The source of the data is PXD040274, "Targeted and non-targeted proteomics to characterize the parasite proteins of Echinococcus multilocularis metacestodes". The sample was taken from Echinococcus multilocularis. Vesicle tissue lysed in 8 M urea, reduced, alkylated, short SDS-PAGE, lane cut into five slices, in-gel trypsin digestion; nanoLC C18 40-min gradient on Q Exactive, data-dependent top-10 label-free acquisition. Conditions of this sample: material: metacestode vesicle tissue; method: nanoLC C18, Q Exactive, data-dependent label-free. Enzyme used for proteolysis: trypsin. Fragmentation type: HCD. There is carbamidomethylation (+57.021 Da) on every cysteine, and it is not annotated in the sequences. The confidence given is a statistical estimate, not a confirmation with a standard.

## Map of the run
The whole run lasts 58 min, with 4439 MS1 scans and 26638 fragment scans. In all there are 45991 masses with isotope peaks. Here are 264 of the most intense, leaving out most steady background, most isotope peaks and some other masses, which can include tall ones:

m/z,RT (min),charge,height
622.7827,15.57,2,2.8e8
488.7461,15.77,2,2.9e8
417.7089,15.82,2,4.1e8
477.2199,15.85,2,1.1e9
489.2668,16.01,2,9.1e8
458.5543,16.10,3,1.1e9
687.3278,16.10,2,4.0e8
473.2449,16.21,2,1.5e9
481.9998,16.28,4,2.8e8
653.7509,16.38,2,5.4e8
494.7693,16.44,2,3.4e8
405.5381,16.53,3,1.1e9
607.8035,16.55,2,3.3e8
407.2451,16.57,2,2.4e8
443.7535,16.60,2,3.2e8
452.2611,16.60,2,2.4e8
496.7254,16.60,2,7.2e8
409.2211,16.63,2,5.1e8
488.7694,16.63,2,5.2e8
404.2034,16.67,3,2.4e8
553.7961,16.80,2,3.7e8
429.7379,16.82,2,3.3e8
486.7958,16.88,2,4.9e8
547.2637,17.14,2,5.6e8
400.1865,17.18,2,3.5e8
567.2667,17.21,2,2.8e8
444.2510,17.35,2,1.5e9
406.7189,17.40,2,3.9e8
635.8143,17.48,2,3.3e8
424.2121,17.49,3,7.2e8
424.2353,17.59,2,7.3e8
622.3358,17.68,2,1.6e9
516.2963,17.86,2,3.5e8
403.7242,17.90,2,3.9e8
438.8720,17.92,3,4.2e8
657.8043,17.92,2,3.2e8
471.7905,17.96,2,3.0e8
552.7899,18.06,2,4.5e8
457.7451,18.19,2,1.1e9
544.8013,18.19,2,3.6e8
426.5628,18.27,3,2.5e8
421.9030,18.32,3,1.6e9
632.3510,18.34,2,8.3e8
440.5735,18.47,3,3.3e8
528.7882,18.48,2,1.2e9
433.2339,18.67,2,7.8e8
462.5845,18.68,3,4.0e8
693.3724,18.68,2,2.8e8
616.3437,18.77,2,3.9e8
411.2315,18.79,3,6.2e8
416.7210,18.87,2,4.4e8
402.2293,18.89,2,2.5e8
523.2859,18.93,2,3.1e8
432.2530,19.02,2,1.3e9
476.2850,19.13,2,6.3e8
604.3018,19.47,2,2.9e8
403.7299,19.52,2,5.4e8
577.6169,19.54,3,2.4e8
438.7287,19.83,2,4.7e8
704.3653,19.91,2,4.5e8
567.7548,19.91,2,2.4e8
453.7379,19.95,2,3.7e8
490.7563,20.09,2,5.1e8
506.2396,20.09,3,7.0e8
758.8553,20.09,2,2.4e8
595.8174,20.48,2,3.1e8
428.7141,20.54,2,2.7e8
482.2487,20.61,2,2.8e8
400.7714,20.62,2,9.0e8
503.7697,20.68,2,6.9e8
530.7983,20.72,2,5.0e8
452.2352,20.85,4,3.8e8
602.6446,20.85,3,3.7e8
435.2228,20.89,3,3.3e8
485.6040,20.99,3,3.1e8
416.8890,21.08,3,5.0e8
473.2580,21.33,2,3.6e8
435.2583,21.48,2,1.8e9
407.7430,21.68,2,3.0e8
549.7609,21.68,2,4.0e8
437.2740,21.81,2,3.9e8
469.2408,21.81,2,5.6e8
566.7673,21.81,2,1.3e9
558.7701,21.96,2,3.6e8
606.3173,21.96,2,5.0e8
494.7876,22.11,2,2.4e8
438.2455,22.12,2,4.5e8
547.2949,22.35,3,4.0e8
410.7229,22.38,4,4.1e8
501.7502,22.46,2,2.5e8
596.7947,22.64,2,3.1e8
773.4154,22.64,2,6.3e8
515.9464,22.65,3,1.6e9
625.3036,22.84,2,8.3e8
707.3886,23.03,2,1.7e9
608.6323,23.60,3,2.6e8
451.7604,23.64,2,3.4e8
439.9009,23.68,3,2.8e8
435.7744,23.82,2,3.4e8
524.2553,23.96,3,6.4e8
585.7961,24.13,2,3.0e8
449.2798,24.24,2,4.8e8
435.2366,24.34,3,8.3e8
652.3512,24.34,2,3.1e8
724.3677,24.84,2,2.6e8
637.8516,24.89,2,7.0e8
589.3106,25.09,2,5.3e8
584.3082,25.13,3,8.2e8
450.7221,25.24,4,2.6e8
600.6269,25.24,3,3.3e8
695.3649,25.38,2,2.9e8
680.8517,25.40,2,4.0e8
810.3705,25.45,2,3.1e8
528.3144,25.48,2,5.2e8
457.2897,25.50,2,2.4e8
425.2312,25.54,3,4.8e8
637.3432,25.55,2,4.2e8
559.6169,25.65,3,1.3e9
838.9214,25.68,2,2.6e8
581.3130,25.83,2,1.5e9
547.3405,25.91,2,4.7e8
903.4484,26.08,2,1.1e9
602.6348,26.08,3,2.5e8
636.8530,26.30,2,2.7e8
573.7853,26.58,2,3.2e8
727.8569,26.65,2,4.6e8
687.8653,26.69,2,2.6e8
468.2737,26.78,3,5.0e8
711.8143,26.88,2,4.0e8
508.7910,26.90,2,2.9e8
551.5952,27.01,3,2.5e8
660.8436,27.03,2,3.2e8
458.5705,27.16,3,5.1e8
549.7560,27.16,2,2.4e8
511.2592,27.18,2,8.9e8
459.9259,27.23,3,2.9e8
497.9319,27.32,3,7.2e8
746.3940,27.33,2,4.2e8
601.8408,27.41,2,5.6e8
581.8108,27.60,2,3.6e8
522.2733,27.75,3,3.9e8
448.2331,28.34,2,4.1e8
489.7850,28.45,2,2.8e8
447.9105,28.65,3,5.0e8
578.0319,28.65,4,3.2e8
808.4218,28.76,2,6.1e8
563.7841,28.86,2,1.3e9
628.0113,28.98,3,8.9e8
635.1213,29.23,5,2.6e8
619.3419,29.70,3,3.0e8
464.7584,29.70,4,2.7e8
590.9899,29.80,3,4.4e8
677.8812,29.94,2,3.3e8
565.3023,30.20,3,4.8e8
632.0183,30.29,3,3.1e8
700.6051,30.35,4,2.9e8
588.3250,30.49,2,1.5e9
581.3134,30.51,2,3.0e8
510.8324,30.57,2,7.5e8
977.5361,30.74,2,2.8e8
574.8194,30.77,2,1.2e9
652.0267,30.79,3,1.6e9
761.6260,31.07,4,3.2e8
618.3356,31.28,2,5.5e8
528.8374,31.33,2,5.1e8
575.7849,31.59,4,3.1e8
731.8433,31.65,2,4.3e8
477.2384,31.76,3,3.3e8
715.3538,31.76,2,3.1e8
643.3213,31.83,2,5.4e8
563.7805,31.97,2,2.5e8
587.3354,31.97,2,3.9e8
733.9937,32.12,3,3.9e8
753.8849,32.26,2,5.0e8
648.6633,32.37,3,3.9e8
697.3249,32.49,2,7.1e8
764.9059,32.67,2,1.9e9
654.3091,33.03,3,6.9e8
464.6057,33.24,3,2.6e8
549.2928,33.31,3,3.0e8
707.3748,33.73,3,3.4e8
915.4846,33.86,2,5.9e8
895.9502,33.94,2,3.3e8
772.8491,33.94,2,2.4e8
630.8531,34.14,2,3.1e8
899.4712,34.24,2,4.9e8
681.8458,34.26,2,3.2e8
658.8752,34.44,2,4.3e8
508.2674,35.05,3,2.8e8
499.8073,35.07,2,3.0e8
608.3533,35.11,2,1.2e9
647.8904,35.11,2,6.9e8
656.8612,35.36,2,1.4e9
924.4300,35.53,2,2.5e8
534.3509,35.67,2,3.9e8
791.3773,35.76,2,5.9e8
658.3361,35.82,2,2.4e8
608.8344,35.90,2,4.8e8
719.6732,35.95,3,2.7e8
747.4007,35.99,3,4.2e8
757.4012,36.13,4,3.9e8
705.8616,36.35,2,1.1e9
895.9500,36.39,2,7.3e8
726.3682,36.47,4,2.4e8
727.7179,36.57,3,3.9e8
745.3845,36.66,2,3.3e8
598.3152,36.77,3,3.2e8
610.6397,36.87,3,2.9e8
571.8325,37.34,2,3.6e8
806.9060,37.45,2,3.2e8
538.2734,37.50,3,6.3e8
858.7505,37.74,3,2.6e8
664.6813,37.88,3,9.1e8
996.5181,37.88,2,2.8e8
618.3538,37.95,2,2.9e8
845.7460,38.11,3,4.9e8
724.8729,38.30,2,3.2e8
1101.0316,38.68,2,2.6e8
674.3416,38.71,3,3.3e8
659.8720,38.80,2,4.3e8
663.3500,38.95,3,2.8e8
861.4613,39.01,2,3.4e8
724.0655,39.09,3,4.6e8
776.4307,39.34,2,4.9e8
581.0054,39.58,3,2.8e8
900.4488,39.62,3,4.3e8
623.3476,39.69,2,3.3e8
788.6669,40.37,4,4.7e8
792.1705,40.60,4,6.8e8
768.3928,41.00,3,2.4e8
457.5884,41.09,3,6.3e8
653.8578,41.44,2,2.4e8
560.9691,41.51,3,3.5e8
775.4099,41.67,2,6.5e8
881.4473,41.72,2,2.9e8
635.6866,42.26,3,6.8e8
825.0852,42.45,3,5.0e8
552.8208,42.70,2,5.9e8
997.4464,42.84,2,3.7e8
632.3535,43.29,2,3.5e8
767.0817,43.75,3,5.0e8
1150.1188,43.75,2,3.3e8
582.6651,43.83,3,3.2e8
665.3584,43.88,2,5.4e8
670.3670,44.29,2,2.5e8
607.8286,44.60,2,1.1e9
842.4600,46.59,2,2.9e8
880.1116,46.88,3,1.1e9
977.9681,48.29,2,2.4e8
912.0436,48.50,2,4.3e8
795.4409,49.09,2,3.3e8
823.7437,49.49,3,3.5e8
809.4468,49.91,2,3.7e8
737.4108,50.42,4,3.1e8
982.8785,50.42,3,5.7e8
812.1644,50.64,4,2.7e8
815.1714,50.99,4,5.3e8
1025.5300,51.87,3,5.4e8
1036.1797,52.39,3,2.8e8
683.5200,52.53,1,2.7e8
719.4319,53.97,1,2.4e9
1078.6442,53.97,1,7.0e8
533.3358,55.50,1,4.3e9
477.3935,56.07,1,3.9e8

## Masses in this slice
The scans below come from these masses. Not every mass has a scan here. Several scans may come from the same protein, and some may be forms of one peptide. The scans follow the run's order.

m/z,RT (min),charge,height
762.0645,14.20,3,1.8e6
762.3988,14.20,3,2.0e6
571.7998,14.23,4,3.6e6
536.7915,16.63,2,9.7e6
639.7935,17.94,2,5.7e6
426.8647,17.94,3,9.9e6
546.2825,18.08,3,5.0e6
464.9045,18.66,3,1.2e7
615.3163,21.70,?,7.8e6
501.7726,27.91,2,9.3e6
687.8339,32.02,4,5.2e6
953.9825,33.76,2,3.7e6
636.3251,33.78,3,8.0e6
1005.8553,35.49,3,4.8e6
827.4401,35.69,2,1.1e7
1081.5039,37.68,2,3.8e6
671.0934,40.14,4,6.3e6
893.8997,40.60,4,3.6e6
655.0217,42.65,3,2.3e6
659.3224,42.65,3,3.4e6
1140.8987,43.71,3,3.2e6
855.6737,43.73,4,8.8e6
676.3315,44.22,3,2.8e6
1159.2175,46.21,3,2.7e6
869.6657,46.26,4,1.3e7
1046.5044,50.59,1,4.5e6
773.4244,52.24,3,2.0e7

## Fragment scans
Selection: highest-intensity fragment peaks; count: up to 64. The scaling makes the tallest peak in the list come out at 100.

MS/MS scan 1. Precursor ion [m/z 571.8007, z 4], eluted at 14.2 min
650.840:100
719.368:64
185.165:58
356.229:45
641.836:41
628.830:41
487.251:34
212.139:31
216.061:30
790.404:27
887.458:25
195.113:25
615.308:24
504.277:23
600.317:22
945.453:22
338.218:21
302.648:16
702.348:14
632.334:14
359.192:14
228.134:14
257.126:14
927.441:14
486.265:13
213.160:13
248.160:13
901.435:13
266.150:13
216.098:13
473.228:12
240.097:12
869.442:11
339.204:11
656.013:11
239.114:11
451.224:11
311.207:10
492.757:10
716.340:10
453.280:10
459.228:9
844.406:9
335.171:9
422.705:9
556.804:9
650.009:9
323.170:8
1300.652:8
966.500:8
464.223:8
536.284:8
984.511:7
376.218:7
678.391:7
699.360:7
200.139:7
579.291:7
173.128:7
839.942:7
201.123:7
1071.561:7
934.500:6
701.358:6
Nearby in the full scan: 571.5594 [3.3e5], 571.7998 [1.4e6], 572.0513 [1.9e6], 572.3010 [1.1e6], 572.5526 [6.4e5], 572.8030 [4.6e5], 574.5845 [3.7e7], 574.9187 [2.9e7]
Matched peaks: 248.160 -> y2 +TK; 376.218 -> y3 +Q; 504.277 -> y4 +Q; 632.334 -> y5 +Q; 719.368 -> y6 +S; 790.404 -> y7 +A; 887.458 -> y8 +P; 984.511 -> y9 +P; 492.757 -> y9²⁺; 356.229 -> b3 +KVQ; 453.280 -> b4 +P; 678.391 -> b6 +PQ; 934.500 -> b8 +QQ; 1071.561 -> b9 +H; 536.284 -> b9²⁺; 600.317 -> b10²⁺ +Q; 650.840 -> b11²⁺ +T; 699.360 -> b12²⁺ +P; 359.192 -> y3-NH3; 486.265 -> y4-H2O; 487.251 -> y4-NH3; 615.308 -> y5-NH3; 701.358 -> y6-H2O; 702.348 -> y6-NH3; 869.442 -> y8-H2O; 966.500 -> y9-H2O; 338.218 -> b3-H2O; 339.204 -> b3-NH3; 641.836 -> b11-H2O²⁺; 195.113 -> int PP; 200.139 -> int VQ-CO; 216.098 -> int SQ; 228.134 -> int VQ; 257.126 -> int QQ; 266.150 -> int PPA; 323.170 -> int QPP; 464.223 -> int HQTP; 579.291 -> int PPQQQ
Rank 1: KVQPPQQQHQTPPASQQQTK (confidence 99%)
From: Hepatocyte growth factor-regulated tyrosine kinase substrate (A0A068Y9X2)

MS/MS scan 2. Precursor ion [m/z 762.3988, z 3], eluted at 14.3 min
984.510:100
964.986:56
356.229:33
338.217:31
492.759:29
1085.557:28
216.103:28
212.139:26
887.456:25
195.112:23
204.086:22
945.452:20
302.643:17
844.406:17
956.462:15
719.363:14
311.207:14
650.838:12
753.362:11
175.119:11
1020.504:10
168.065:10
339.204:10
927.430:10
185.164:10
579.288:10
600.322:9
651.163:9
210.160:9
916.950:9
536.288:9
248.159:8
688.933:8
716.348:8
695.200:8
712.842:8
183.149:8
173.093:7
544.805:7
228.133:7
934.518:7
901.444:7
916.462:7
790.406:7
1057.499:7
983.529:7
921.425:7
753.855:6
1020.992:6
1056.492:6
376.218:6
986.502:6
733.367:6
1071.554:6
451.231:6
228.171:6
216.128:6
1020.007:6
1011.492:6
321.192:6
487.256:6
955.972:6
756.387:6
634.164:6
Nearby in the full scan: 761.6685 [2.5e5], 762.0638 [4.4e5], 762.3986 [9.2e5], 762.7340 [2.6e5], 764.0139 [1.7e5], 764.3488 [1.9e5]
Matched peaks: 248.159 -> y2 +TK; 376.218 -> y3 +Q; 719.363 -> y6 +SQQ; 790.406 -> y7 +A; 887.456 -> y8 +P; 984.510 -> y9 +P; 492.759 -> y9²⁺; 1085.557 -> y10 +T; 916.462 -> y16²⁺; 964.986 -> y17²⁺ +P; 228.171 -> b2 +KV; 356.229 -> b3 +Q; 934.518 -> b8; 1071.554 -> b9 +H; 536.288 -> b9²⁺; 600.322 -> b10²⁺ +Q; 650.838 -> b11²⁺ +T; 487.256 -> y4-NH3; 955.972 -> y17-H2O²⁺; 956.462 -> y17-NH3²⁺; 1020.007 -> y18-H2O²⁺; 1020.504 -> y18-NH3²⁺; 210.160 -> b2-H2O; 338.217 -> b3-H2O; 339.204 -> b3-NH3; 756.387 -> precursor-NH3³⁺; 195.112 -> int PP; 228.133 -> int VQ; 451.231 -> int QPPQ; 579.288 -> int PPQQQ; 716.348 -> int PPQQQH
Rank 1: KVQPPQQQHQTPPASQQQTK with an M+1 precursor (confidence 99%)
From: Hepatocyte growth factor-regulated tyrosine kinase substrate (A0A068Y9X2)

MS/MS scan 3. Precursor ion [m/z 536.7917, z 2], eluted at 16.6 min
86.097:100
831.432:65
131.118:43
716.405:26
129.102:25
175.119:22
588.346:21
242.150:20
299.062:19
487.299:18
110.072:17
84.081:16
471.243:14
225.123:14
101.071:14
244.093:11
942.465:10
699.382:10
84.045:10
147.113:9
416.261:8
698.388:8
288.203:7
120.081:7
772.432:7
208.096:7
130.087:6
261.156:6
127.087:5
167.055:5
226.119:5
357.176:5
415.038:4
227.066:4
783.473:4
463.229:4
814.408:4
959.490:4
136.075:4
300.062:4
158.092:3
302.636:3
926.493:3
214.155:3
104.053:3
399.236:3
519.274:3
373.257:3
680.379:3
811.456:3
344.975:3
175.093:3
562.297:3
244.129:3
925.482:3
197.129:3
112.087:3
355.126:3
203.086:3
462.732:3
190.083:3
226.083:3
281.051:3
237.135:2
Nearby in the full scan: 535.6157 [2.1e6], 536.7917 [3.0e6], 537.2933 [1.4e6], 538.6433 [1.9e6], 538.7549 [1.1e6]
Matched peaks: 175.119 -> y1 +R; 288.203 -> y2 +I; 416.261 -> y3 +Q; 487.299 -> y4 +A; 588.346 -> y5 +T; 716.405 -> y6 +Q; 831.432 -> y7 +D; 959.490 -> y8 +Q; 242.150 -> b2 +LQ; 357.176 -> b3 +D; 158.092 -> y1-NH3; 399.236 -> y3-NH3; 698.388 -> y6-H2O; 699.382 -> y6-NH3; 814.408 -> y7-NH3; 942.465 -> y8-NH3; 471.243 -> y8-H2O²⁺; 225.123 -> b2-NH3; 214.155 -> a2; 244.093 -> int QD; 84.045 -> Q-NH3 immonium; 86.097 -> L/I immonium; 101.071 -> Q immonium; 112.087 -> R-NH3 immonium
Rank 1: LQDQTAQIR (confidence 99%)
From: Hepatocyte growth factor-regulated tyrosine kinase substrate (A0A068Y9X2)

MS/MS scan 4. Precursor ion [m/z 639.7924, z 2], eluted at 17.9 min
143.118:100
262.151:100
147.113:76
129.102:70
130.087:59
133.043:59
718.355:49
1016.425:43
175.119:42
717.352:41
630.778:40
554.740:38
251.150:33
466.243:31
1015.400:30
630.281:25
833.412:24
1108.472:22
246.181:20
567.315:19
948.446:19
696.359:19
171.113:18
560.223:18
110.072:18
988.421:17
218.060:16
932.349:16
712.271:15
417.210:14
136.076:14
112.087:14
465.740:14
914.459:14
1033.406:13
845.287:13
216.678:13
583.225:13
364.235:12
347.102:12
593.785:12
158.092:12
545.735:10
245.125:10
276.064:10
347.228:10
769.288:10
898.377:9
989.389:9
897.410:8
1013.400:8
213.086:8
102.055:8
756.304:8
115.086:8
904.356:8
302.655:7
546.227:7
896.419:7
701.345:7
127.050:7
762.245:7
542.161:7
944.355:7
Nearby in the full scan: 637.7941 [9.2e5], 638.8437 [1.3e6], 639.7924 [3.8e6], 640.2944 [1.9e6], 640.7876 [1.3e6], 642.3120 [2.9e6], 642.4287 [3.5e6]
Matched peaks: 147.113 -> y1 +K; 246.181 -> y2 +V; 347.228 -> y3 +T; 567.315 -> y5 +GY; 696.359 -> y6 +E; 833.412 -> y7 +H; 417.210 -> y7²⁺; 948.446 -> y8 +D; 1108.472 -> y9 +C; 554.740 -> y9²⁺; 171.113 -> b2 +GI; 583.225 -> b5 +CDH; 712.271 -> b6 +E; 769.288 -> b7 +G; 932.349 -> b8 +Y; 1033.406 -> b9 +T; 129.102 -> y1-H2O; 130.087 -> y1-NH3; 545.735 -> y9-H2O²⁺; 546.227 -> y9-NH3²⁺; 1015.400 -> b9-H2O; 143.118 -> a2; 904.356 -> a8; 630.778 -> precursor-H2O²⁺; 276.064 -> int CD; 102.055 -> E immonium; 110.072 -> H immonium; 133.043 -> C(cam) immonium; 136.076 -> Y immonium
Rank 1: GICDHEGYTVK (confidence 99%)
From: Aspartate aminotransferase (EmuJ_000778900, A0A068Y5Z4)

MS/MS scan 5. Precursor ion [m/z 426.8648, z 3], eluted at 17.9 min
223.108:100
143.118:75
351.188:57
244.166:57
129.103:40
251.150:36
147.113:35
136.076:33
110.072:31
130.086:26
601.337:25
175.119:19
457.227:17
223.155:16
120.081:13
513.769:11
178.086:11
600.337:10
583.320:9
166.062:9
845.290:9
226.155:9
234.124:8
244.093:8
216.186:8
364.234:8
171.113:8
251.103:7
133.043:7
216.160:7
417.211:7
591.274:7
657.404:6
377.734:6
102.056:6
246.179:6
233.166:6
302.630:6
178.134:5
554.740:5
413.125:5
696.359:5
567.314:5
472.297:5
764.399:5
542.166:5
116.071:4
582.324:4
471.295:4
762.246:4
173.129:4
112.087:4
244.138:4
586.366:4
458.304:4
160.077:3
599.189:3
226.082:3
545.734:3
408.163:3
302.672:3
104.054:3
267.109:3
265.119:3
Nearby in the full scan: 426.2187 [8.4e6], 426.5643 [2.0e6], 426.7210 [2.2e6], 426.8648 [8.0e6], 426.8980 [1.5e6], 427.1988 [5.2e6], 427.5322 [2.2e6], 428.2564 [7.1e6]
The same neutral mass as scan 4, in a different charge state and at about the same time. The peaks in common include that scan's b2, y1, y2, y5, y6, y7²⁺ and y9²⁺.
Matched peaks: 147.113 -> y1 +K; 246.179 -> y2 +V; 567.314 -> y5 +GYT; 696.359 -> y6 +E; 417.211 -> y7²⁺ +H; 554.740 -> y9²⁺ +CD; 171.113 -> b2 +GI; 129.103 -> y1-H2O; 130.086 -> y1-NH3; 545.734 -> y9-H2O²⁺; 143.118 -> a2; 413.125 -> int CDH; 542.166 -> int CDHE; 102.056 -> E immonium; 110.072 -> H immonium; 133.043 -> C(cam) immonium; 136.076 -> Y immonium
Rank 1: GICDHEGYTVK (confidence 99%)
From: Aspartate aminotransferase (EmuJ_000778900, A0A068Y5Z4)

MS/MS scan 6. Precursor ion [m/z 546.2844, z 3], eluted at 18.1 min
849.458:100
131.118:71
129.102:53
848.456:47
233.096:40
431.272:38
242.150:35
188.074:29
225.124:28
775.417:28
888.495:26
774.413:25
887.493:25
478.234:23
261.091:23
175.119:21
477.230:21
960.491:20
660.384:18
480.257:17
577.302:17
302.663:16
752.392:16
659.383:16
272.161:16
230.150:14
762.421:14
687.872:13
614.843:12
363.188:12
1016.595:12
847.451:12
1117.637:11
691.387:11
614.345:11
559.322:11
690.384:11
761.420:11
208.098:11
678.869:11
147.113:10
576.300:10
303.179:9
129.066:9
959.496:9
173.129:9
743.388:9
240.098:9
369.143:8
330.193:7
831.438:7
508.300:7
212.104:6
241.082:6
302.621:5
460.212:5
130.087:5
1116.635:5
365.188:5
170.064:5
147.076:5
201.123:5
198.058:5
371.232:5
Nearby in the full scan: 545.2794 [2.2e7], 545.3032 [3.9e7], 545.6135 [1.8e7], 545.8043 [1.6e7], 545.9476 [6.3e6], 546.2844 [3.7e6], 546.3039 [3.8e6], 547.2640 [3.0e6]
Matched peaks: none
Rank 1: unknown

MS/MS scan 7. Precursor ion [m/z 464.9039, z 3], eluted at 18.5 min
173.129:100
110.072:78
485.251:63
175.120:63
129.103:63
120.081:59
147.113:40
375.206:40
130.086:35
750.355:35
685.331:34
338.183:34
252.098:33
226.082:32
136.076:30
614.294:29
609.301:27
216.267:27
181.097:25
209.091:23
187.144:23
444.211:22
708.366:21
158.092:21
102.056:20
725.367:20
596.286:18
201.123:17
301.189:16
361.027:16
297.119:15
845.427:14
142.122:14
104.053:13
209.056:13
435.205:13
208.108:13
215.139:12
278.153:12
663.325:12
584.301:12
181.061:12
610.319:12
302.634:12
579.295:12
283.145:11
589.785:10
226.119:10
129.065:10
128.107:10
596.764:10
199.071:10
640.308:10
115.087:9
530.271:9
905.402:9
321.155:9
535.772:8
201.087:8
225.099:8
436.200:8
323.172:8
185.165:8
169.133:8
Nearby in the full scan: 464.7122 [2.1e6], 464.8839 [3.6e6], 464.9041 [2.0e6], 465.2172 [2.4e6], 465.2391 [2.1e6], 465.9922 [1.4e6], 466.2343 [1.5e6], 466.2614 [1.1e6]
Matched peaks: 175.120 -> y1 +R; 609.301 -> y5; 708.366 -> y6 +V; 845.427 -> y7 +H; 535.772 -> y9²⁺ +PQ; 584.301 -> y10²⁺ +P; 226.119 -> b2 +QP; 323.172 -> b3 +P; 685.331 -> b6 +PQH; 158.092 -> y1-NH3; 208.108 -> b2-H2O; 209.091 -> b2-NH3; 530.271 -> b5-H2O; 102.056 -> E immonium; 110.072 -> H immonium; 120.081 -> F immonium
Rank 1: QPPPQHVSEAFR (confidence 99%)
From: Scythe:bat3 (EmuJ_000199600, A0A087W0U6)

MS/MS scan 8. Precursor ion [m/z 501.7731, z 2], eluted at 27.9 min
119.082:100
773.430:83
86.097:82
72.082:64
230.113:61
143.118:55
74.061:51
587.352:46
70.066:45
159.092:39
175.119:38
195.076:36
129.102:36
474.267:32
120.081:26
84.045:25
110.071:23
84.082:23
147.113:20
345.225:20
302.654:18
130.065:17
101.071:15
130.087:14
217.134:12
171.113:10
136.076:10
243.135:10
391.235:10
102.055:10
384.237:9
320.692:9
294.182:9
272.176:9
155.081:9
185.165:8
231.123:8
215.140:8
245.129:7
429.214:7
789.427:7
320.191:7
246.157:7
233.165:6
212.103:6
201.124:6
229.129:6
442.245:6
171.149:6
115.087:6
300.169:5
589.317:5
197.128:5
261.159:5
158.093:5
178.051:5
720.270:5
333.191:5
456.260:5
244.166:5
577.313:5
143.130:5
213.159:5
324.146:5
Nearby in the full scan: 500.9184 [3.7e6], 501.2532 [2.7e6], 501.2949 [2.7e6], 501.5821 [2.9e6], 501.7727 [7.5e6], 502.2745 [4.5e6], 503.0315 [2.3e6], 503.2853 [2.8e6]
Matched peaks: 175.119 -> y1 +R; 246.157 -> y2 +A; 345.225 -> y3 +V; 474.267 -> y4 +E; 587.352 -> y5 +L; 294.182 -> y5²⁺; 773.430 -> y6 +W; 230.113 -> b2 +TQ; 158.093 -> y1-NH3; 229.129 -> y2-NH3; 456.260 -> y4-H2O; 442.245 -> y7-H2O²⁺; 212.103 -> b2-H2O; 74.061 -> a1; 143.118 -> int VA-CO; 171.113 -> int VA; 215.140 -> int LE-CO; 243.135 -> int LE; 272.176 -> int WL-CO; 300.169 -> int WL; 429.214 -> int WLE; 72.082 -> V immonium; 84.045 -> E-H2O immonium; 86.097 -> L/I immonium; 101.071 -> Q immonium; 102.055 -> E immonium; 159.092 -> W immonium
Rank 1: TQWLEVAR (confidence 99%)
From: Aspartate aminotransferase (EmuJ_000778900, A0A068Y5Z4)

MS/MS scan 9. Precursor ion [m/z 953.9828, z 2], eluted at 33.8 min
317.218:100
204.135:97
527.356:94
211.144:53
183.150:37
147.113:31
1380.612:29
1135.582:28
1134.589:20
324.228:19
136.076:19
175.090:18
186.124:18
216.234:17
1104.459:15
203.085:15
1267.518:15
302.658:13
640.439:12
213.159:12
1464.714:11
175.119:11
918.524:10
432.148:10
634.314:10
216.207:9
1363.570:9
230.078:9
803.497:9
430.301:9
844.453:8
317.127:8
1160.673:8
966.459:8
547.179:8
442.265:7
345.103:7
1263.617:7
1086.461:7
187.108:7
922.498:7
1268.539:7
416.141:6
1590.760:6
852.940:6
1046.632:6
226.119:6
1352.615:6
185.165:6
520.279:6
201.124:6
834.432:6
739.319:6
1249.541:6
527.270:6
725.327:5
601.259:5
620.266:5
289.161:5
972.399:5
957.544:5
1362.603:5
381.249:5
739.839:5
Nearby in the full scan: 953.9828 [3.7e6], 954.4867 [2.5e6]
Matched peaks: 147.113 -> y1 +K; 204.135 -> y2 +G; 317.218 -> y3 +I; 430.301 -> y4 +I; 527.356 -> y5 +P; 640.439 -> y6 +L; 803.497 -> y7 +Y; 918.524 -> y8 +D; 1046.632 -> y9 +K; 1160.673 -> y10 +N; 852.940 -> y15²⁺; 203.085 -> b2 +MA; 317.127 -> b3 +N; 432.148 -> b4 +D; 547.179 -> b5 +D; 1104.459 -> b10; 1267.518 -> b11 +Y; 1380.612 -> b12 +L; 1590.760 -> b14 +PI; 186.124 -> y2-H2O; 187.108 -> y2-NH3; 972.399 -> b9-NH3; 1086.461 -> b10-H2O; 1362.603 -> b12-H2O; 1363.570 -> b12-NH3; 175.090 -> a2; 1352.615 -> a12; 183.150 -> int LP-CO; 201.124 -> int SL; 211.144 -> int LP; 230.078 -> int ND; 324.228 -> int LPI; 345.103 -> int NDD; 381.249 -> int PIIG; 416.141 -> int ANDD; 520.279 -> int KDYL; 136.076 -> Y immonium
Rank 1: MANDDSLNKDYLPIIGK (confidence 99%)
From: Aspartate aminotransferase (EmuJ_000778900, A0A068Y5Z4)

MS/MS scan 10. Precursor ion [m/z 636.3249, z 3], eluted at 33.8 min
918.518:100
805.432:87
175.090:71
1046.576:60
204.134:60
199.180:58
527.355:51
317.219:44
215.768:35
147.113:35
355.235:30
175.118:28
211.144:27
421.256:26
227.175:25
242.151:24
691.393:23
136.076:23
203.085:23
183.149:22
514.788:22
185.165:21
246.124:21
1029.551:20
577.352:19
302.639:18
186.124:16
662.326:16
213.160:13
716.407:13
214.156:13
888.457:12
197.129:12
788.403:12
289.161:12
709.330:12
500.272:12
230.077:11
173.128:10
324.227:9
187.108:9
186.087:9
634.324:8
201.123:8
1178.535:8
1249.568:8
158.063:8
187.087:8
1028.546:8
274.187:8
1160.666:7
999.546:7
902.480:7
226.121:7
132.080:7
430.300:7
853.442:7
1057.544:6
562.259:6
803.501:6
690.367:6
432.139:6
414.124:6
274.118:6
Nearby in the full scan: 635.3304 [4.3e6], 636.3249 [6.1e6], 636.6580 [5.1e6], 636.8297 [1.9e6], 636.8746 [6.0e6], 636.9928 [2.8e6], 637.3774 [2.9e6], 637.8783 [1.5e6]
Same neutral mass as scan 9, at another charge and at about the same time. Shared peaks include scan 9's b2, y1, y2, y3, y4, y5, y7 and y10.
Matched peaks: 147.113 -> y1 +K; 204.134 -> y2 +G; 317.219 -> y3 +I; 430.300 -> y4 +I; 527.355 -> y5 +P; 803.501 -> y7 +YL; 1160.666 -> y10 +NKD; 888.457 -> y16²⁺; 203.085 -> b2 +MA; 186.124 -> y2-H2O; 187.108 -> y2-NH3; 175.090 -> a2; 324.227 -> int LPI; 432.139 -> int NDDS; 136.076 -> Y immonium
Rank 1: MANDDSLNKDYLPIIGK (confidence 99%)
From: Aspartate aminotransferase (EmuJ_000778900, A0A068Y5Z4)
Likely also present: LLQINNGVFVR/2 at m/z 636.88, with 175.118 -> y1; 227.175 -> b2; 274.187 -> y2; 355.235 -> b3; 421.256 -> y3; 691.393 -> y6; 805.432 -> y7; 918.518 -> y8; 1046.576 -> y9

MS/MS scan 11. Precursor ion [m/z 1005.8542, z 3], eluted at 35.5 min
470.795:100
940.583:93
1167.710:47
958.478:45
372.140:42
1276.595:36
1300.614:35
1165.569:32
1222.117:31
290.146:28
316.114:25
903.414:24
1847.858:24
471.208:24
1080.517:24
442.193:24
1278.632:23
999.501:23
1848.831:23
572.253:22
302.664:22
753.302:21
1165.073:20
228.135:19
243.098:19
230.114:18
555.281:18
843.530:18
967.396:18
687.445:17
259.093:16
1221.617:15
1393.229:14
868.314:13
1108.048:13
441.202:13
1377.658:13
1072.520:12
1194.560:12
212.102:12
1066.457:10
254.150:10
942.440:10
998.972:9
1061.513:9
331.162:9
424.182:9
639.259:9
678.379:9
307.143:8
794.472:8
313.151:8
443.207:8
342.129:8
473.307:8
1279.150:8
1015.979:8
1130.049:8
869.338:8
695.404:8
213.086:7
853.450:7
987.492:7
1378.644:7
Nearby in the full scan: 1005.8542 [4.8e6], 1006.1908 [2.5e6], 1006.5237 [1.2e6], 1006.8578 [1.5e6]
Matched peaks: 290.146 -> y2 +DR; 903.414 -> y8; 958.478 -> y19²⁺; 1015.979 -> y20²⁺ +D; 1072.520 -> y21²⁺ +L; 1108.048 -> y22²⁺ +A; 1165.073 -> y23²⁺ +N; 1221.617 -> y24²⁺ +L; 230.114 -> b2 +QT; 331.162 -> b3 +T; 443.207 -> y8-H2O²⁺; 212.102 -> b2-H2O; 213.086 -> b2-NH3; 313.151 -> b3-H2O; 442.193 -> b4-NH3; 555.281 -> b5-NH3; 853.450 -> b8-NH3; 999.501 -> precursor-NH3³⁺; 1165.569 -> y23²⁺ 13C; 1222.117 -> y24²⁺ 13C
Rank 1: QTTQLLNALDGVRPSVSTASAPSTNVDDR with an M+2 precursor (confidence 85%)
From: Scythe:bat3 (EmuJ_000199600, A0A087W0U6)

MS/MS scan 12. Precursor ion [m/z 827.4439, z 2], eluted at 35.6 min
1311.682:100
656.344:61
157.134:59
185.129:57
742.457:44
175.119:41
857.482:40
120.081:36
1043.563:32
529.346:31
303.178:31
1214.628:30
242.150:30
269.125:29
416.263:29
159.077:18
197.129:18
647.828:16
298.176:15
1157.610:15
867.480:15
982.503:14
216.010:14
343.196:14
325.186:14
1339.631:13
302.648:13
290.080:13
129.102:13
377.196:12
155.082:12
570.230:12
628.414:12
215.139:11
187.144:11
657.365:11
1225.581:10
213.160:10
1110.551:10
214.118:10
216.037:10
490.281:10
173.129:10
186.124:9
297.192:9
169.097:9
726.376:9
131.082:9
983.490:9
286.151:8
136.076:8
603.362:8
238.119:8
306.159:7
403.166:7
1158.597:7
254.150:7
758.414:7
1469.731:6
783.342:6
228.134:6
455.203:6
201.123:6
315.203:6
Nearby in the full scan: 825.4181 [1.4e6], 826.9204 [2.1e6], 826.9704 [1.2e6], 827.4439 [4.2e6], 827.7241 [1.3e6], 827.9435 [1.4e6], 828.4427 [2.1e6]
Matched peaks: 175.119 -> y1 +R; 303.178 -> y2 +Q; 416.263 -> y3 +I; 529.346 -> y4 +I; 628.414 -> y5 +V; 742.457 -> y6 +N; 857.482 -> y7 +D; 1043.563 -> y8 +W; 1157.610 -> y9 +N; 1214.628 -> y10 +G; 1311.682 -> y11 +P; 656.344 -> y11²⁺; 185.129 -> b2 +AL; 242.150 -> b3 +G; 343.196 -> b4 +T; 286.151 -> y2-NH3; 647.828 -> y11-NH3²⁺; 726.376 -> y13-H2O²⁺; 325.186 -> b4-H2O; 157.134 -> a2; 315.203 -> a4; 131.082 -> int GT-CO; 155.082 -> int PG; 159.077 -> int GT; 186.124 -> int NV-CO; 213.160 -> int VI; 214.118 -> int NV; 269.125 -> int PGN; 455.203 -> int PGNW; 570.230 -> int PGNWD
Rank 1: ALGTPGNWDNVIIQR (confidence 90%)
From: Aspartate aminotransferase (EmuJ_000778900, A0A068Y5Z4)

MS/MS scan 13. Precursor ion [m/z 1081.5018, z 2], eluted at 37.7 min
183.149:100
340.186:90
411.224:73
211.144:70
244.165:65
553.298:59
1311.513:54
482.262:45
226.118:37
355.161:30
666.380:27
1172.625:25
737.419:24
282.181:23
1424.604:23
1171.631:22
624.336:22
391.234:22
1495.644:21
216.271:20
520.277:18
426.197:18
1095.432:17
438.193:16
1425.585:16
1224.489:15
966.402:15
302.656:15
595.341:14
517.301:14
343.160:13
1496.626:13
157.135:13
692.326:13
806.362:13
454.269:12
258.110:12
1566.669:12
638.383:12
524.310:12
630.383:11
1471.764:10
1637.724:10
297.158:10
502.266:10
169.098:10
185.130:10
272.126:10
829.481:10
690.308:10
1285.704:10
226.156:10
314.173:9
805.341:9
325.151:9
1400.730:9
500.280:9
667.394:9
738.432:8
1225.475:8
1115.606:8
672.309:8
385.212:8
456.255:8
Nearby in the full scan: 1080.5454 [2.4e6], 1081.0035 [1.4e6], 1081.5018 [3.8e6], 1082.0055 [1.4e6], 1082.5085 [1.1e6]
Matched peaks: 244.165 -> y2 +PK; 391.234 -> y3 +F; 520.277 -> y4 +E; 692.326 -> y6 +GD; 806.362 -> y7 +N; 966.402 -> y8 +C; 1095.432 -> y9 +E; 1224.489 -> y10 +E; 1311.513 -> y11 +S; 1424.604 -> y12 +L; 1495.644 -> y13 +A; 1566.669 -> y14 +A; 1637.724 -> y15 +A; 185.130 -> b2 +AL; 282.181 -> b3 +P; 524.310 -> b5 +IE; 595.341 -> b6 +A; 666.380 -> b7 +A; 737.419 -> b8 +A; 226.156 -> y2-H2O; 502.266 -> y4-H2O; 157.135 -> a2; 638.383 -> a7; 272.126 -> int EAA; 314.173 -> int IEA; 340.186 -> int PIE; 343.160 -> int EAAA; 411.224 -> int PIEA; 482.262 -> int PIEAA; 553.298 -> int PIEAAA
Rank 1: ALPIEAAALSEECNGDEFPK with an M+1 precursor (confidence 90%)
From: Aspartate aminotransferase (EmuJ_000778900, A0A068Y5Z4)

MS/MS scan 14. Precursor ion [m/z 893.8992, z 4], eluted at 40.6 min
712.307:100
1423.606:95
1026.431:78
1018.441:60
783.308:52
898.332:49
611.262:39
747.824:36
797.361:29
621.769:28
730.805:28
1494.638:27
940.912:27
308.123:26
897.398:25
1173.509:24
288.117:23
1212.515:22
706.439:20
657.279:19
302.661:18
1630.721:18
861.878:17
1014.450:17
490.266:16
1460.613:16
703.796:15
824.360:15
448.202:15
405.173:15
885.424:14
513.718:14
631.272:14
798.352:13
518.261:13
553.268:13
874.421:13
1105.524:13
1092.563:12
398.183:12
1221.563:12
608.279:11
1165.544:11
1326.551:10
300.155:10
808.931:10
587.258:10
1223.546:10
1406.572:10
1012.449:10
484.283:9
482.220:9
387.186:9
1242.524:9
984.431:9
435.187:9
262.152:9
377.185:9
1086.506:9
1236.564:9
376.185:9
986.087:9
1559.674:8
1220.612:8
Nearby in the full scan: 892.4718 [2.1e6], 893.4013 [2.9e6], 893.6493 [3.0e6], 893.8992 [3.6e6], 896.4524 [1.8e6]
Matched peaks: 482.220 -> y3 +CFR; 611.262 -> y4 +E; 783.308 -> y6 +GD; 898.332 -> y7 +D; 1026.431 -> y8 +K; 513.718 -> y8²⁺; 1212.515 -> y9 +W; 1326.551 -> y10 +N; 1423.606 -> y11 +P; 712.307 -> y11²⁺; 1494.638 -> y12 +A; 747.824 -> y12²⁺; 797.361 -> y13²⁺ +V; 861.878 -> y14²⁺ +E; 897.398 -> y15²⁺ +A; 940.912 -> y16²⁺ +S; 1014.450 -> y17²⁺ +F; 986.087 -> y25³⁺; 1018.441 -> y26³⁺ +P; 308.123 -> b3 +SGY; 405.173 -> b4 +P; 518.261 -> b5 +L; 1406.572 -> y11-NH3; 703.796 -> y11-NH3²⁺; 377.185 -> a4; 490.266 -> a5; 288.117 -> int SEA; 300.155 -> int AEV; 387.186 -> int SAEV; 398.183 -> int PNW; 435.187 -> int FSAE; 608.279 -> int PPFHE
Rank 1: SGYPLPPFHESEAMFSAEVAPNWKDGDECFR with an M+2 precursor (confidence 99%)
From: Hepatocyte growth factor-regulated tyrosine kinase substrate (A0A068Y9X2)

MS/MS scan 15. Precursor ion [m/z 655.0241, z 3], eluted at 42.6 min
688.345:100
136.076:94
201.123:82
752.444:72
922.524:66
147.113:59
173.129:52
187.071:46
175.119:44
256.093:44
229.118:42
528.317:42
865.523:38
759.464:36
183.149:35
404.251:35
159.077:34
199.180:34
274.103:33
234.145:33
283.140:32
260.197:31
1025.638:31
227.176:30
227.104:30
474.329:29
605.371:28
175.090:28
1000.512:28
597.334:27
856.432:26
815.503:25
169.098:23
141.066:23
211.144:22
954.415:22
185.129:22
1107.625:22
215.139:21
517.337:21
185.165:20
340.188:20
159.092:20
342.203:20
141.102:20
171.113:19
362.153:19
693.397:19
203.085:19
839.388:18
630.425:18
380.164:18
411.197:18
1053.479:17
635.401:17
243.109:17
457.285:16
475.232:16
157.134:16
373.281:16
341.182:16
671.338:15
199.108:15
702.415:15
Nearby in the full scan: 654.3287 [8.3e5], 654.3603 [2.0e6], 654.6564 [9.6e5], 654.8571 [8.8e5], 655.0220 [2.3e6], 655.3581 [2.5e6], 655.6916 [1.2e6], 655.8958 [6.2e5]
Matched peaks: 147.113 -> y1 +K; 260.197 -> y2 +L; 373.281 -> y3 +L; 474.329 -> y4 +T; 605.371 -> y5 +M; 752.444 -> y6 +F; 865.523 -> y7 +L; 1107.625 -> y9 +NQ; 528.317 -> b5; 688.345 -> b6 +C; 856.432 -> b8 +PA; 671.338 -> b12-NH3²⁺; 283.140 -> int PAN; 362.153 -> int FMT-H2O; 380.164 -> int FMT; 411.197 -> int PANQ
Rank 1: KQSLACPANQLFMTLLK (confidence 99%)
From: Scythe:bat3 (EmuJ_000199600, A0A087W0U6)
Likely also present: GESLYELLGISK/2 at m/z 654.86, with 187.071 -> b2; 234.145 -> y2; 274.103 -> b3; 404.251 -> y4; 517.337 -> y5; 759.464 -> y7; 922.524 -> y8

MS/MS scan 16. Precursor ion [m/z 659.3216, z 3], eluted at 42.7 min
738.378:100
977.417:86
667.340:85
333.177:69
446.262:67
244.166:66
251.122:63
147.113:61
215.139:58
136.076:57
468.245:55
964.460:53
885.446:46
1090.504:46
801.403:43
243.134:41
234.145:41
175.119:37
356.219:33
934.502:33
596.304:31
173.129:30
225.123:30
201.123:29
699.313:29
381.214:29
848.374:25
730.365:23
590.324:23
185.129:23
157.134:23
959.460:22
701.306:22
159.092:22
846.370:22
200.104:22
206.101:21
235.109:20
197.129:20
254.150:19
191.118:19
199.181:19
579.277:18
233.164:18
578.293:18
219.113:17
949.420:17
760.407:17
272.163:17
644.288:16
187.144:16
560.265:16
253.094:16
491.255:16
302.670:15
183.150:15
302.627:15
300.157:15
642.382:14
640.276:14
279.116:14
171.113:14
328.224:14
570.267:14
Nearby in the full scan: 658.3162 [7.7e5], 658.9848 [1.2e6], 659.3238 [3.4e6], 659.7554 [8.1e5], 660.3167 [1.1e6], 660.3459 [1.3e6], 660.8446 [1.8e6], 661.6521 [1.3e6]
Matched peaks: 147.113 -> y1 +K; 234.145 -> y2 +S; 381.214 -> y3 +F; 468.245 -> y4 +S; 596.304 -> y5 +Q; 667.340 -> y6 +A; 738.378 -> y7 +A; 885.446 -> y8 +F; 279.116 -> b2 +MF; 644.288 -> b5 +IDH; 701.306 -> b6 +G; 848.374 -> b7 +F; 977.417 -> b8 +E; 1090.504 -> b9 +L; 578.293 -> y5-H2O; 579.277 -> y5-NH3; 491.255 -> y9-NH3²⁺; 251.122 -> a2; 949.420 -> a8
Rank 1: MFIDHGFELFAAQSFSK with an M+1 precursor (confidence 99%)
From: Aspartate aminotransferase (EmuJ_000778900, A0A068Y5Z4)

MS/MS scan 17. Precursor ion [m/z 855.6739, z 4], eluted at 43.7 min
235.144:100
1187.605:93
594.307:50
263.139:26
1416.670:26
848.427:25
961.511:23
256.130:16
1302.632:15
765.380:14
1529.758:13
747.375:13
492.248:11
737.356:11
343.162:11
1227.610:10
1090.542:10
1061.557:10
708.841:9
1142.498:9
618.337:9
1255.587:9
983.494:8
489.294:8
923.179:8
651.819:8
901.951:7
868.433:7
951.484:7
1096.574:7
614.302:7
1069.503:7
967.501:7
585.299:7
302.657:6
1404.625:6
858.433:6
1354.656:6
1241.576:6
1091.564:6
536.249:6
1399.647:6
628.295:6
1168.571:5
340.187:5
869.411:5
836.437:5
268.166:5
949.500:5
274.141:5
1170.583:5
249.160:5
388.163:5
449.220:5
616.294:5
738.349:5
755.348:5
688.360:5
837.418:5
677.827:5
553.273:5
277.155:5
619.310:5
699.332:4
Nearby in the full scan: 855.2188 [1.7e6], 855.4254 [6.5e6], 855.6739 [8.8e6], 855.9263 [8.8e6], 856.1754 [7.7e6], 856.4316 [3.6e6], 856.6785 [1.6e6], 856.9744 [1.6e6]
Matched peaks: 489.294 -> y3 +WKR; 618.337 -> y4 +E; 747.375 -> y5 +E; 848.427 -> y6 +T; 961.511 -> y7 +L; 1187.605 -> y9 +PE; 594.307 -> y9²⁺; 1302.632 -> y10 +D; 651.819 -> y10²⁺; 1416.670 -> y11 +N; 708.841 -> y11²⁺; 1529.758 -> y12 +L; 765.380 -> y12²⁺; 858.433 -> y14²⁺ +SV; 901.951 -> y15²⁺ +S; 951.484 -> y16²⁺ +V; 263.139 -> b2 +YV; 449.220 -> b3 +W; 536.249 -> b4 +S; 1241.576 -> b11; 1404.625 -> b12 +Y; 1170.583 -> y9-NH3; 585.299 -> y9-H2O²⁺; 1399.647 -> y11-NH3; 235.144 -> a2; 249.160 -> int YI-CO; 256.130 -> int VSS-H2O; 274.141 -> int VSS; 277.155 -> int YI; 340.187 -> int PEL; 343.162 -> int LND; 388.163 -> int WSN
Rank 1: YVWSNPVNHGSYIVSSVLNDPELTEEWKR with an M+1 precursor (confidence 98%)
From: Aspartate aminotransferase (EmuJ_000778900, A0A068Y5Z4)

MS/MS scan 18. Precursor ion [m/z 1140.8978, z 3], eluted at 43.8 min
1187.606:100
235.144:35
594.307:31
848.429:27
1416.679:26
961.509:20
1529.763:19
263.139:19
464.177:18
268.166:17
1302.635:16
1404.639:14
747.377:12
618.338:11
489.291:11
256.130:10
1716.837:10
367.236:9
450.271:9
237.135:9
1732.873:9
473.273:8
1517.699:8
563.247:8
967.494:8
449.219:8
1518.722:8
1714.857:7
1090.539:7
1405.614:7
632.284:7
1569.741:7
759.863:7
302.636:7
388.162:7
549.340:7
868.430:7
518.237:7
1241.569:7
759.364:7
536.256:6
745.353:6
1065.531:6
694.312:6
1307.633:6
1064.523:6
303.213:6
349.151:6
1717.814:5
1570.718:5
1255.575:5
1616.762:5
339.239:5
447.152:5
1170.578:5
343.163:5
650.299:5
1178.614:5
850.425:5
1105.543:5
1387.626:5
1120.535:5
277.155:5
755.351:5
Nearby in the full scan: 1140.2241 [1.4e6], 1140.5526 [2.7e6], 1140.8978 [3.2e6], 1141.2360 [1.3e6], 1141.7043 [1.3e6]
Matched peaks: 303.213 -> y2 +KR; 489.291 -> y3 +W; 618.338 -> y4 +E; 747.377 -> y5 +E; 848.429 -> y6 +T; 961.509 -> y7 +L; 1090.539 -> y8 +E; 1187.606 -> y9 +P; 594.307 -> y9²⁺; 1302.635 -> y10 +D; 1416.679 -> y11 +N; 1529.763 -> y12 +L; 263.139 -> b2 +YV; 449.219 -> b3 +W; 536.256 -> b4 +S; 650.299 -> b5 +N; 1241.569 -> b11; 1404.639 -> b12 +Y; 1517.699 -> b13 +I; 759.364 -> b13²⁺; 1170.578 -> y9-NH3; 518.237 -> b4-H2O; 632.284 -> b5-H2O; 1387.626 -> b12-NH3; 694.312 -> b12-NH3²⁺; 235.144 -> a2; 277.155 -> int YI; 343.163 -> int LND; 388.162 -> int WSN; 759.863 -> b13²⁺ 13C
Rank 1: YVWSNPVNHGSYIVSSVLNDPELTEEWKR with an M+2 precursor (confidence 99%)
From: Aspartate aminotransferase (EmuJ_000778900, A0A068Y5Z4)

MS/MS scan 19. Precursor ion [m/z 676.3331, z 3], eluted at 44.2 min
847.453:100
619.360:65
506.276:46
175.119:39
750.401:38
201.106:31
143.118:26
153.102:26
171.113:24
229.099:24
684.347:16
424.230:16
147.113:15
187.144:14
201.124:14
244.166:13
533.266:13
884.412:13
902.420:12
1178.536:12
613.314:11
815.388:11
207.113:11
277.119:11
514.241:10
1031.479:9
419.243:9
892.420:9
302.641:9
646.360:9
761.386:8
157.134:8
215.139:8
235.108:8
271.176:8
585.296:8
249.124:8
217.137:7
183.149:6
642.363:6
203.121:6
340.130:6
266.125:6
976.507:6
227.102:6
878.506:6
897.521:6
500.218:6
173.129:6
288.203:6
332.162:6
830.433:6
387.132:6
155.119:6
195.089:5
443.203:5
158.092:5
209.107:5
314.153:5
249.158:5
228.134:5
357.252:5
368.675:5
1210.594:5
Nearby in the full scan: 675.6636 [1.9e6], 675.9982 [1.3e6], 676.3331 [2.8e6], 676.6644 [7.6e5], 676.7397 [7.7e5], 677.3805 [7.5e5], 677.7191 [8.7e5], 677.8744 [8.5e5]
Matched peaks: 175.119 -> y1 +R; 288.203 -> y2 +L; 419.243 -> y3 +M; 506.276 -> y4 +S; 619.360 -> y5 +L; 750.401 -> y6 +M; 847.453 -> y7 +P; 424.230 -> y7²⁺; 1210.594 -> y10 +SFE; 171.113 -> b2 +VA; 613.314 -> b6; 684.347 -> b7 +A; 815.388 -> b8 +M; 902.420 -> b9 +S; 1178.536 -> b11 +FE; 158.092 -> y1-NH3; 271.176 -> y2-NH3; 830.433 -> y7-NH3; 153.102 -> b2-H2O; 884.412 -> b9-H2O; 1031.479 -> b10-H2O; 143.118 -> a2; 244.166 -> a3; 173.129 -> int LS-CO; 195.089 -> int GH; 201.106 -> int PM-CO; 201.124 -> int LS; 207.113 -> int SF-CO; 227.102 -> int EP; 229.099 -> int PM; 235.108 -> int SF; 249.124 -> int TF; 266.125 -> int GHA; 277.119 -> int FE; 314.153 -> int MLS-H2O; 332.162 -> int MLS; 443.203 -> int TFGH
Rank 1: VATFGHAMSFEPMLSMLR with an M+2 precursor (confidence 99%)
From: Scythe:bat3 (EmuJ_000199600, A0A087W0U6)

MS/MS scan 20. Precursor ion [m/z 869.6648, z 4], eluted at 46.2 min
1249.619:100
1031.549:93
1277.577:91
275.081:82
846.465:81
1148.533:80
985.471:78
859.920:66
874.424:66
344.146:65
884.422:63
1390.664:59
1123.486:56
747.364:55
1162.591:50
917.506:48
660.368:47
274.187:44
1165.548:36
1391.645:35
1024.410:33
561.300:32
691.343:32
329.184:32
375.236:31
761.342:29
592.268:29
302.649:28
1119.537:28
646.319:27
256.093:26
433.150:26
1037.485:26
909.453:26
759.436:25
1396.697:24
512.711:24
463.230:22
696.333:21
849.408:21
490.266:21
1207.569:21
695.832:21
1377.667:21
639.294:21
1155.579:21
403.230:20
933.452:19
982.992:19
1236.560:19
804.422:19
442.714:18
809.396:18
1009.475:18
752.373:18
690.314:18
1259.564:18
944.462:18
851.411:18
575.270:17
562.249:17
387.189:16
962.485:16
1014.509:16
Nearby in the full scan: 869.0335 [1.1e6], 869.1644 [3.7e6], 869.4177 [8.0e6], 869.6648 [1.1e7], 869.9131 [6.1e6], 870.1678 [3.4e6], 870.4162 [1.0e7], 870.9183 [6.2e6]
Matched peaks: 274.187 -> y2 +VR; 403.230 -> y3 +E; 646.319 -> y5 +NE; 747.364 -> y6 +T; 884.422 -> y7 +H; 442.714 -> y7²⁺; 985.471 -> y8 +T; 1148.533 -> y9 +Y; 1277.577 -> y10 +E; 639.294 -> y10²⁺; 1390.664 -> y11 +L; 695.832 -> y11²⁺; 752.373 -> y12²⁺ +L; 809.396 -> y13²⁺ +N; 859.920 -> y14²⁺ +T; 909.453 -> y15²⁺ +V; 982.992 -> y16²⁺ +F; 1119.537 -> y19²⁺ +GTD; 944.462 -> y24³⁺; 1014.509 -> y26³⁺ +PI; 275.081 -> b2 +NC; 433.150 -> b4 +GT; 1024.410 -> b9; 512.711 -> b9²⁺; 1123.486 -> b10 +V; 562.249 -> b10²⁺; 1236.560 -> b11 +L; 1259.564 -> y10-H2O; 851.411 -> y14-NH3²⁺; 329.184 -> int TNL; 344.146 -> int DEV; 387.189 -> int LGTD; 463.230 -> int PIHD; 691.343 -> int PIHDEV; 696.333 -> y11²⁺ 13C
Rank 1: NCGTPIHDEVLGTDFVTNLLEYTHTNEEVR with an M+2 precursor (confidence 99%)
From: Hepatocyte growth factor-regulated tyrosine kinase substrate (A0A068Y9X2)

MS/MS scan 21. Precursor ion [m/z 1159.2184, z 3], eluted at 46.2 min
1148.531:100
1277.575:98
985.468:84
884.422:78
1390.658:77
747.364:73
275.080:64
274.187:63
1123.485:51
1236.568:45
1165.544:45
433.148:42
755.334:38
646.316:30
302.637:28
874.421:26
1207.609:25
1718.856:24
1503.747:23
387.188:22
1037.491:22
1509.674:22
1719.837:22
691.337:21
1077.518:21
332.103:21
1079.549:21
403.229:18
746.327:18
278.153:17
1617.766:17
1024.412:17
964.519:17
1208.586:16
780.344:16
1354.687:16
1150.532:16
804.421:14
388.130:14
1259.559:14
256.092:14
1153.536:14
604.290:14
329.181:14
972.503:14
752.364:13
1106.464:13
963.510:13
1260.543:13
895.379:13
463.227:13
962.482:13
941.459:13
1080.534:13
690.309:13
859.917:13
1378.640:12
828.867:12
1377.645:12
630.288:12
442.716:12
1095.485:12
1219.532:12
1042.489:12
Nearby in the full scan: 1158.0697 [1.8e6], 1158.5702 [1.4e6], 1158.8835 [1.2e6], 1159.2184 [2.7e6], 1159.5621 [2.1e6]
Matched peaks: 274.187 -> y2 +VR; 403.229 -> y3 +E; 646.316 -> y5 +NE; 747.364 -> y6 +T; 884.422 -> y7 +H; 442.716 -> y7²⁺; 985.468 -> y8 +T; 1148.531 -> y9 +Y; 1277.575 -> y10 +E; 1390.658 -> y11 +L; 1503.747 -> y12 +L; 1617.766 -> y13 +N; 859.917 -> y14²⁺ +T; 275.080 -> b2 +NC; 332.103 -> b3 +G; 433.148 -> b4 +T; 780.344 -> b7 +PIH; 895.379 -> b8 +D; 1024.412 -> b9 +E; 1123.485 -> b10 +V; 1236.568 -> b11 +L; 1509.674 -> b14 +GTD; 755.334 -> b14²⁺; 828.867 -> b15²⁺ +F; 1042.489 -> b19²⁺; 1259.559 -> y10-H2O; 1260.543 -> y10-NH3; 630.288 -> y10-H2O²⁺; 1106.464 -> b10-NH3; 1219.532 -> b11-NH3; 746.327 -> b14-H2O²⁺; 1095.485 -> a10; 329.181 -> int TNL; 387.188 -> int LGTD; 463.227 -> int PIHD; 691.337 -> int PIHDEV
Rank 1: NCGTPIHDEVLGTDFVTNLLEYTHTNEEVR with an M+2 precursor (confidence 99%)
From: Hepatocyte growth factor-regulated tyrosine kinase substrate (A0A068Y9X2)

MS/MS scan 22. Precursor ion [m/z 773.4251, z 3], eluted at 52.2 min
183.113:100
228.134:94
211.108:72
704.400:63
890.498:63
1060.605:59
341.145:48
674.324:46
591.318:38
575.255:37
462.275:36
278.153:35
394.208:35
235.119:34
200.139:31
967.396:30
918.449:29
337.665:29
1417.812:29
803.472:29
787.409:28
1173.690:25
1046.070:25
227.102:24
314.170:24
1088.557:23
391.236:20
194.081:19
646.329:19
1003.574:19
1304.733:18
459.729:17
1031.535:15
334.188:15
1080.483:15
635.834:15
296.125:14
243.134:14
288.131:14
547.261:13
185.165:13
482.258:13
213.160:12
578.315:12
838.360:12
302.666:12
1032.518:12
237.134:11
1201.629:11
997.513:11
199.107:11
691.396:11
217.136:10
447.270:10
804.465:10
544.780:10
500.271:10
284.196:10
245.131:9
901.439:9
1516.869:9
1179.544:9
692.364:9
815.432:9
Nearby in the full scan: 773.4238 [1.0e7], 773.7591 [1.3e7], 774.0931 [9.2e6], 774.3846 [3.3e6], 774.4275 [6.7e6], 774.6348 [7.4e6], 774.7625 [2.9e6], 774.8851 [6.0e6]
Matched peaks: 278.153 -> y2 +MK; 391.236 -> y3 +L; 462.275 -> y4 +A; 591.318 -> y5 +E; 704.400 -> y6 +L; 803.472 -> y7 +V; 890.498 -> y8 +S; 1003.574 -> y9 +L; 1060.605 -> y10 +G; 1173.690 -> y11 +L; 1304.733 -> y12 +M; 1417.812 -> y13 +L; 1516.869 -> y14 +V; 1046.070 -> y19²⁺; 228.134 -> b2 +LN; 901.439 -> b8; 211.108 -> b2-NH3; 997.513 -> b9-NH3; 200.139 -> a2; 185.165 -> int VL-CO; 199.107 -> int PE-CO; 213.160 -> int VL; 217.136 -> int LM-CO; 227.102 -> int PE; 235.119 -> int PH; 237.134 -> int HV; 243.134 -> int LE; 245.131 -> int LM; 284.196 -> int LGL; 314.170 -> int LEA; 334.188 -> int PHV; 341.145 -> int NPE; 447.270 -> int PHVL; 575.255 -> int PENPH; 578.315 -> int PHVLM; 674.324 -> int PENPHV; 691.396 -> int PHVLML
Rank 1: LNPENPHVLMLGLSVLEALMK (confidence 99%)
From: Hepatocyte growth factor-regulated tyrosine kinase substrate (A0A068Y9X2)

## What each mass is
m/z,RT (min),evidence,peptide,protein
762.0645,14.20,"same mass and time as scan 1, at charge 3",KVQPPQQQHQTPPASQQQTK,Hepatocyte growth factor-regulated tyrosine kinase substrate (A0A068Y9X2)
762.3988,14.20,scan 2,KVQPPQQQHQTPPASQQQTK with an M+1 precursor,Hepatocyte growth factor-regulated tyrosine kinase substrate (A0A068Y9X2)
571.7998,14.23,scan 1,KVQPPQQQHQTPPASQQQTK,Hepatocyte growth factor-regulated tyrosine kinase substrate (A0A068Y9X2)
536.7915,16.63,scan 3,LQDQTAQIR,Hepatocyte growth factor-regulated tyrosine kinase substrate (A0A068Y9X2)
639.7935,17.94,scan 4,GICDHEGYTVK,Aspartate aminotransferase (A0A068Y5Z4)
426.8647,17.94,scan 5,GICDHEGYTVK,Aspartate aminotransferase (A0A068Y5Z4)
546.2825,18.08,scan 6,unlabelled,-
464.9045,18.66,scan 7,QPPPQHVSEAFR,Scythe:bat3 (A0A087W0U6)
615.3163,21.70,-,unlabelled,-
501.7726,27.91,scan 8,TQWLEVAR,Aspartate aminotransferase (A0A068Y5Z4)
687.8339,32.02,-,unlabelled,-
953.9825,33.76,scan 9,MANDDSLNKDYLPIIGK,Aspartate aminotransferase (A0A068Y5Z4)
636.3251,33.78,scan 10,MANDDSLNKDYLPIIGK,Aspartate aminotransferase (A0A068Y5Z4)
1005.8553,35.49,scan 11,QTTQLLNALDGVRPSVSTASAPSTNVDDR with an M+2 precursor,Scythe:bat3 (A0A087W0U6)
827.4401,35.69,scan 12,ALGTPGNWDNVIIQR,Aspartate aminotransferase (A0A068Y5Z4)
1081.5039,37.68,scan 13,ALPIEAAALSEECNGDEFPK with an M+1 precursor,Aspartate aminotransferase (A0A068Y5Z4)
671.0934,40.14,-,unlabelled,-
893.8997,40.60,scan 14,SGYPLPPFHESEAMFSAEVAPNWKDGDECFR with an M+2 precursor,Hepatocyte growth factor-regulated tyrosine kinase substrate (A0A068Y9X2)
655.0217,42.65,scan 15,KQSLACPANQLFMTLLK,Scythe:bat3 (A0A087W0U6)
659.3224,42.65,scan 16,MFIDHGFELFAAQSFSK with an M+1 precursor,Aspartate aminotransferase (A0A068Y5Z4)
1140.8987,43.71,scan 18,YVWSNPVNHGSYIVSSVLNDPELTEEWKR with an M+2 precursor,Aspartate aminotransferase (A0A068Y5Z4)
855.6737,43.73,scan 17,YVWSNPVNHGSYIVSSVLNDPELTEEWKR with an M+1 precursor,Aspartate aminotransferase (A0A068Y5Z4)
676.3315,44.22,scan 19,VATFGHAMSFEPMLSMLR with an M+2 precursor,Scythe:bat3 (A0A087W0U6)
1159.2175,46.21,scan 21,NCGTPIHDEVLGTDFVTNLLEYTHTNEEVR with an M+2 precursor,Hepatocyte growth factor-regulated tyrosine kinase substrate (A0A068Y9X2)
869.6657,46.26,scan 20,NCGTPIHDEVLGTDFVTNLLEYTHTNEEVR with an M+2 precursor,Hepatocyte growth factor-regulated tyrosine kinase substrate (A0A068Y9X2)
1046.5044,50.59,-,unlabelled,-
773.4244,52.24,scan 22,LNPENPHVLMLGLSVLEALMK,Hepatocyte growth factor-regulated tyrosine kinase substrate (A0A068Y9X2)

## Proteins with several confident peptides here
- Scans 1, 2, 3, 14, 20, 21 and 22: 5 peptides of Hepatocyte growth factor-regulated tyrosine kinase substrate (A0A068Y9X2). These scans cover residues 52-102, 135-165, 287-306 and 486-494 of its 720 residues.
- Scans 4, 5, 8, 9, 10, 12, 13, 16, 17 and 18: 7 peptides of Aspartate aminotransferase (EmuJ_000778900, A0A068Y5Z4). These scans cover residues 42-61, 90-106, 170-180, 227-234, 266-282, 317-345 and 367-381 of its 447 residues.
- Scans 7, 11, 15 and 19: 4 peptides of Scythe:bat3 (EmuJ_000199600, A0A087W0U6). These scans cover residues 126-154, 929-946, 1175-1191 and 1234-1245 of its 1283 residues.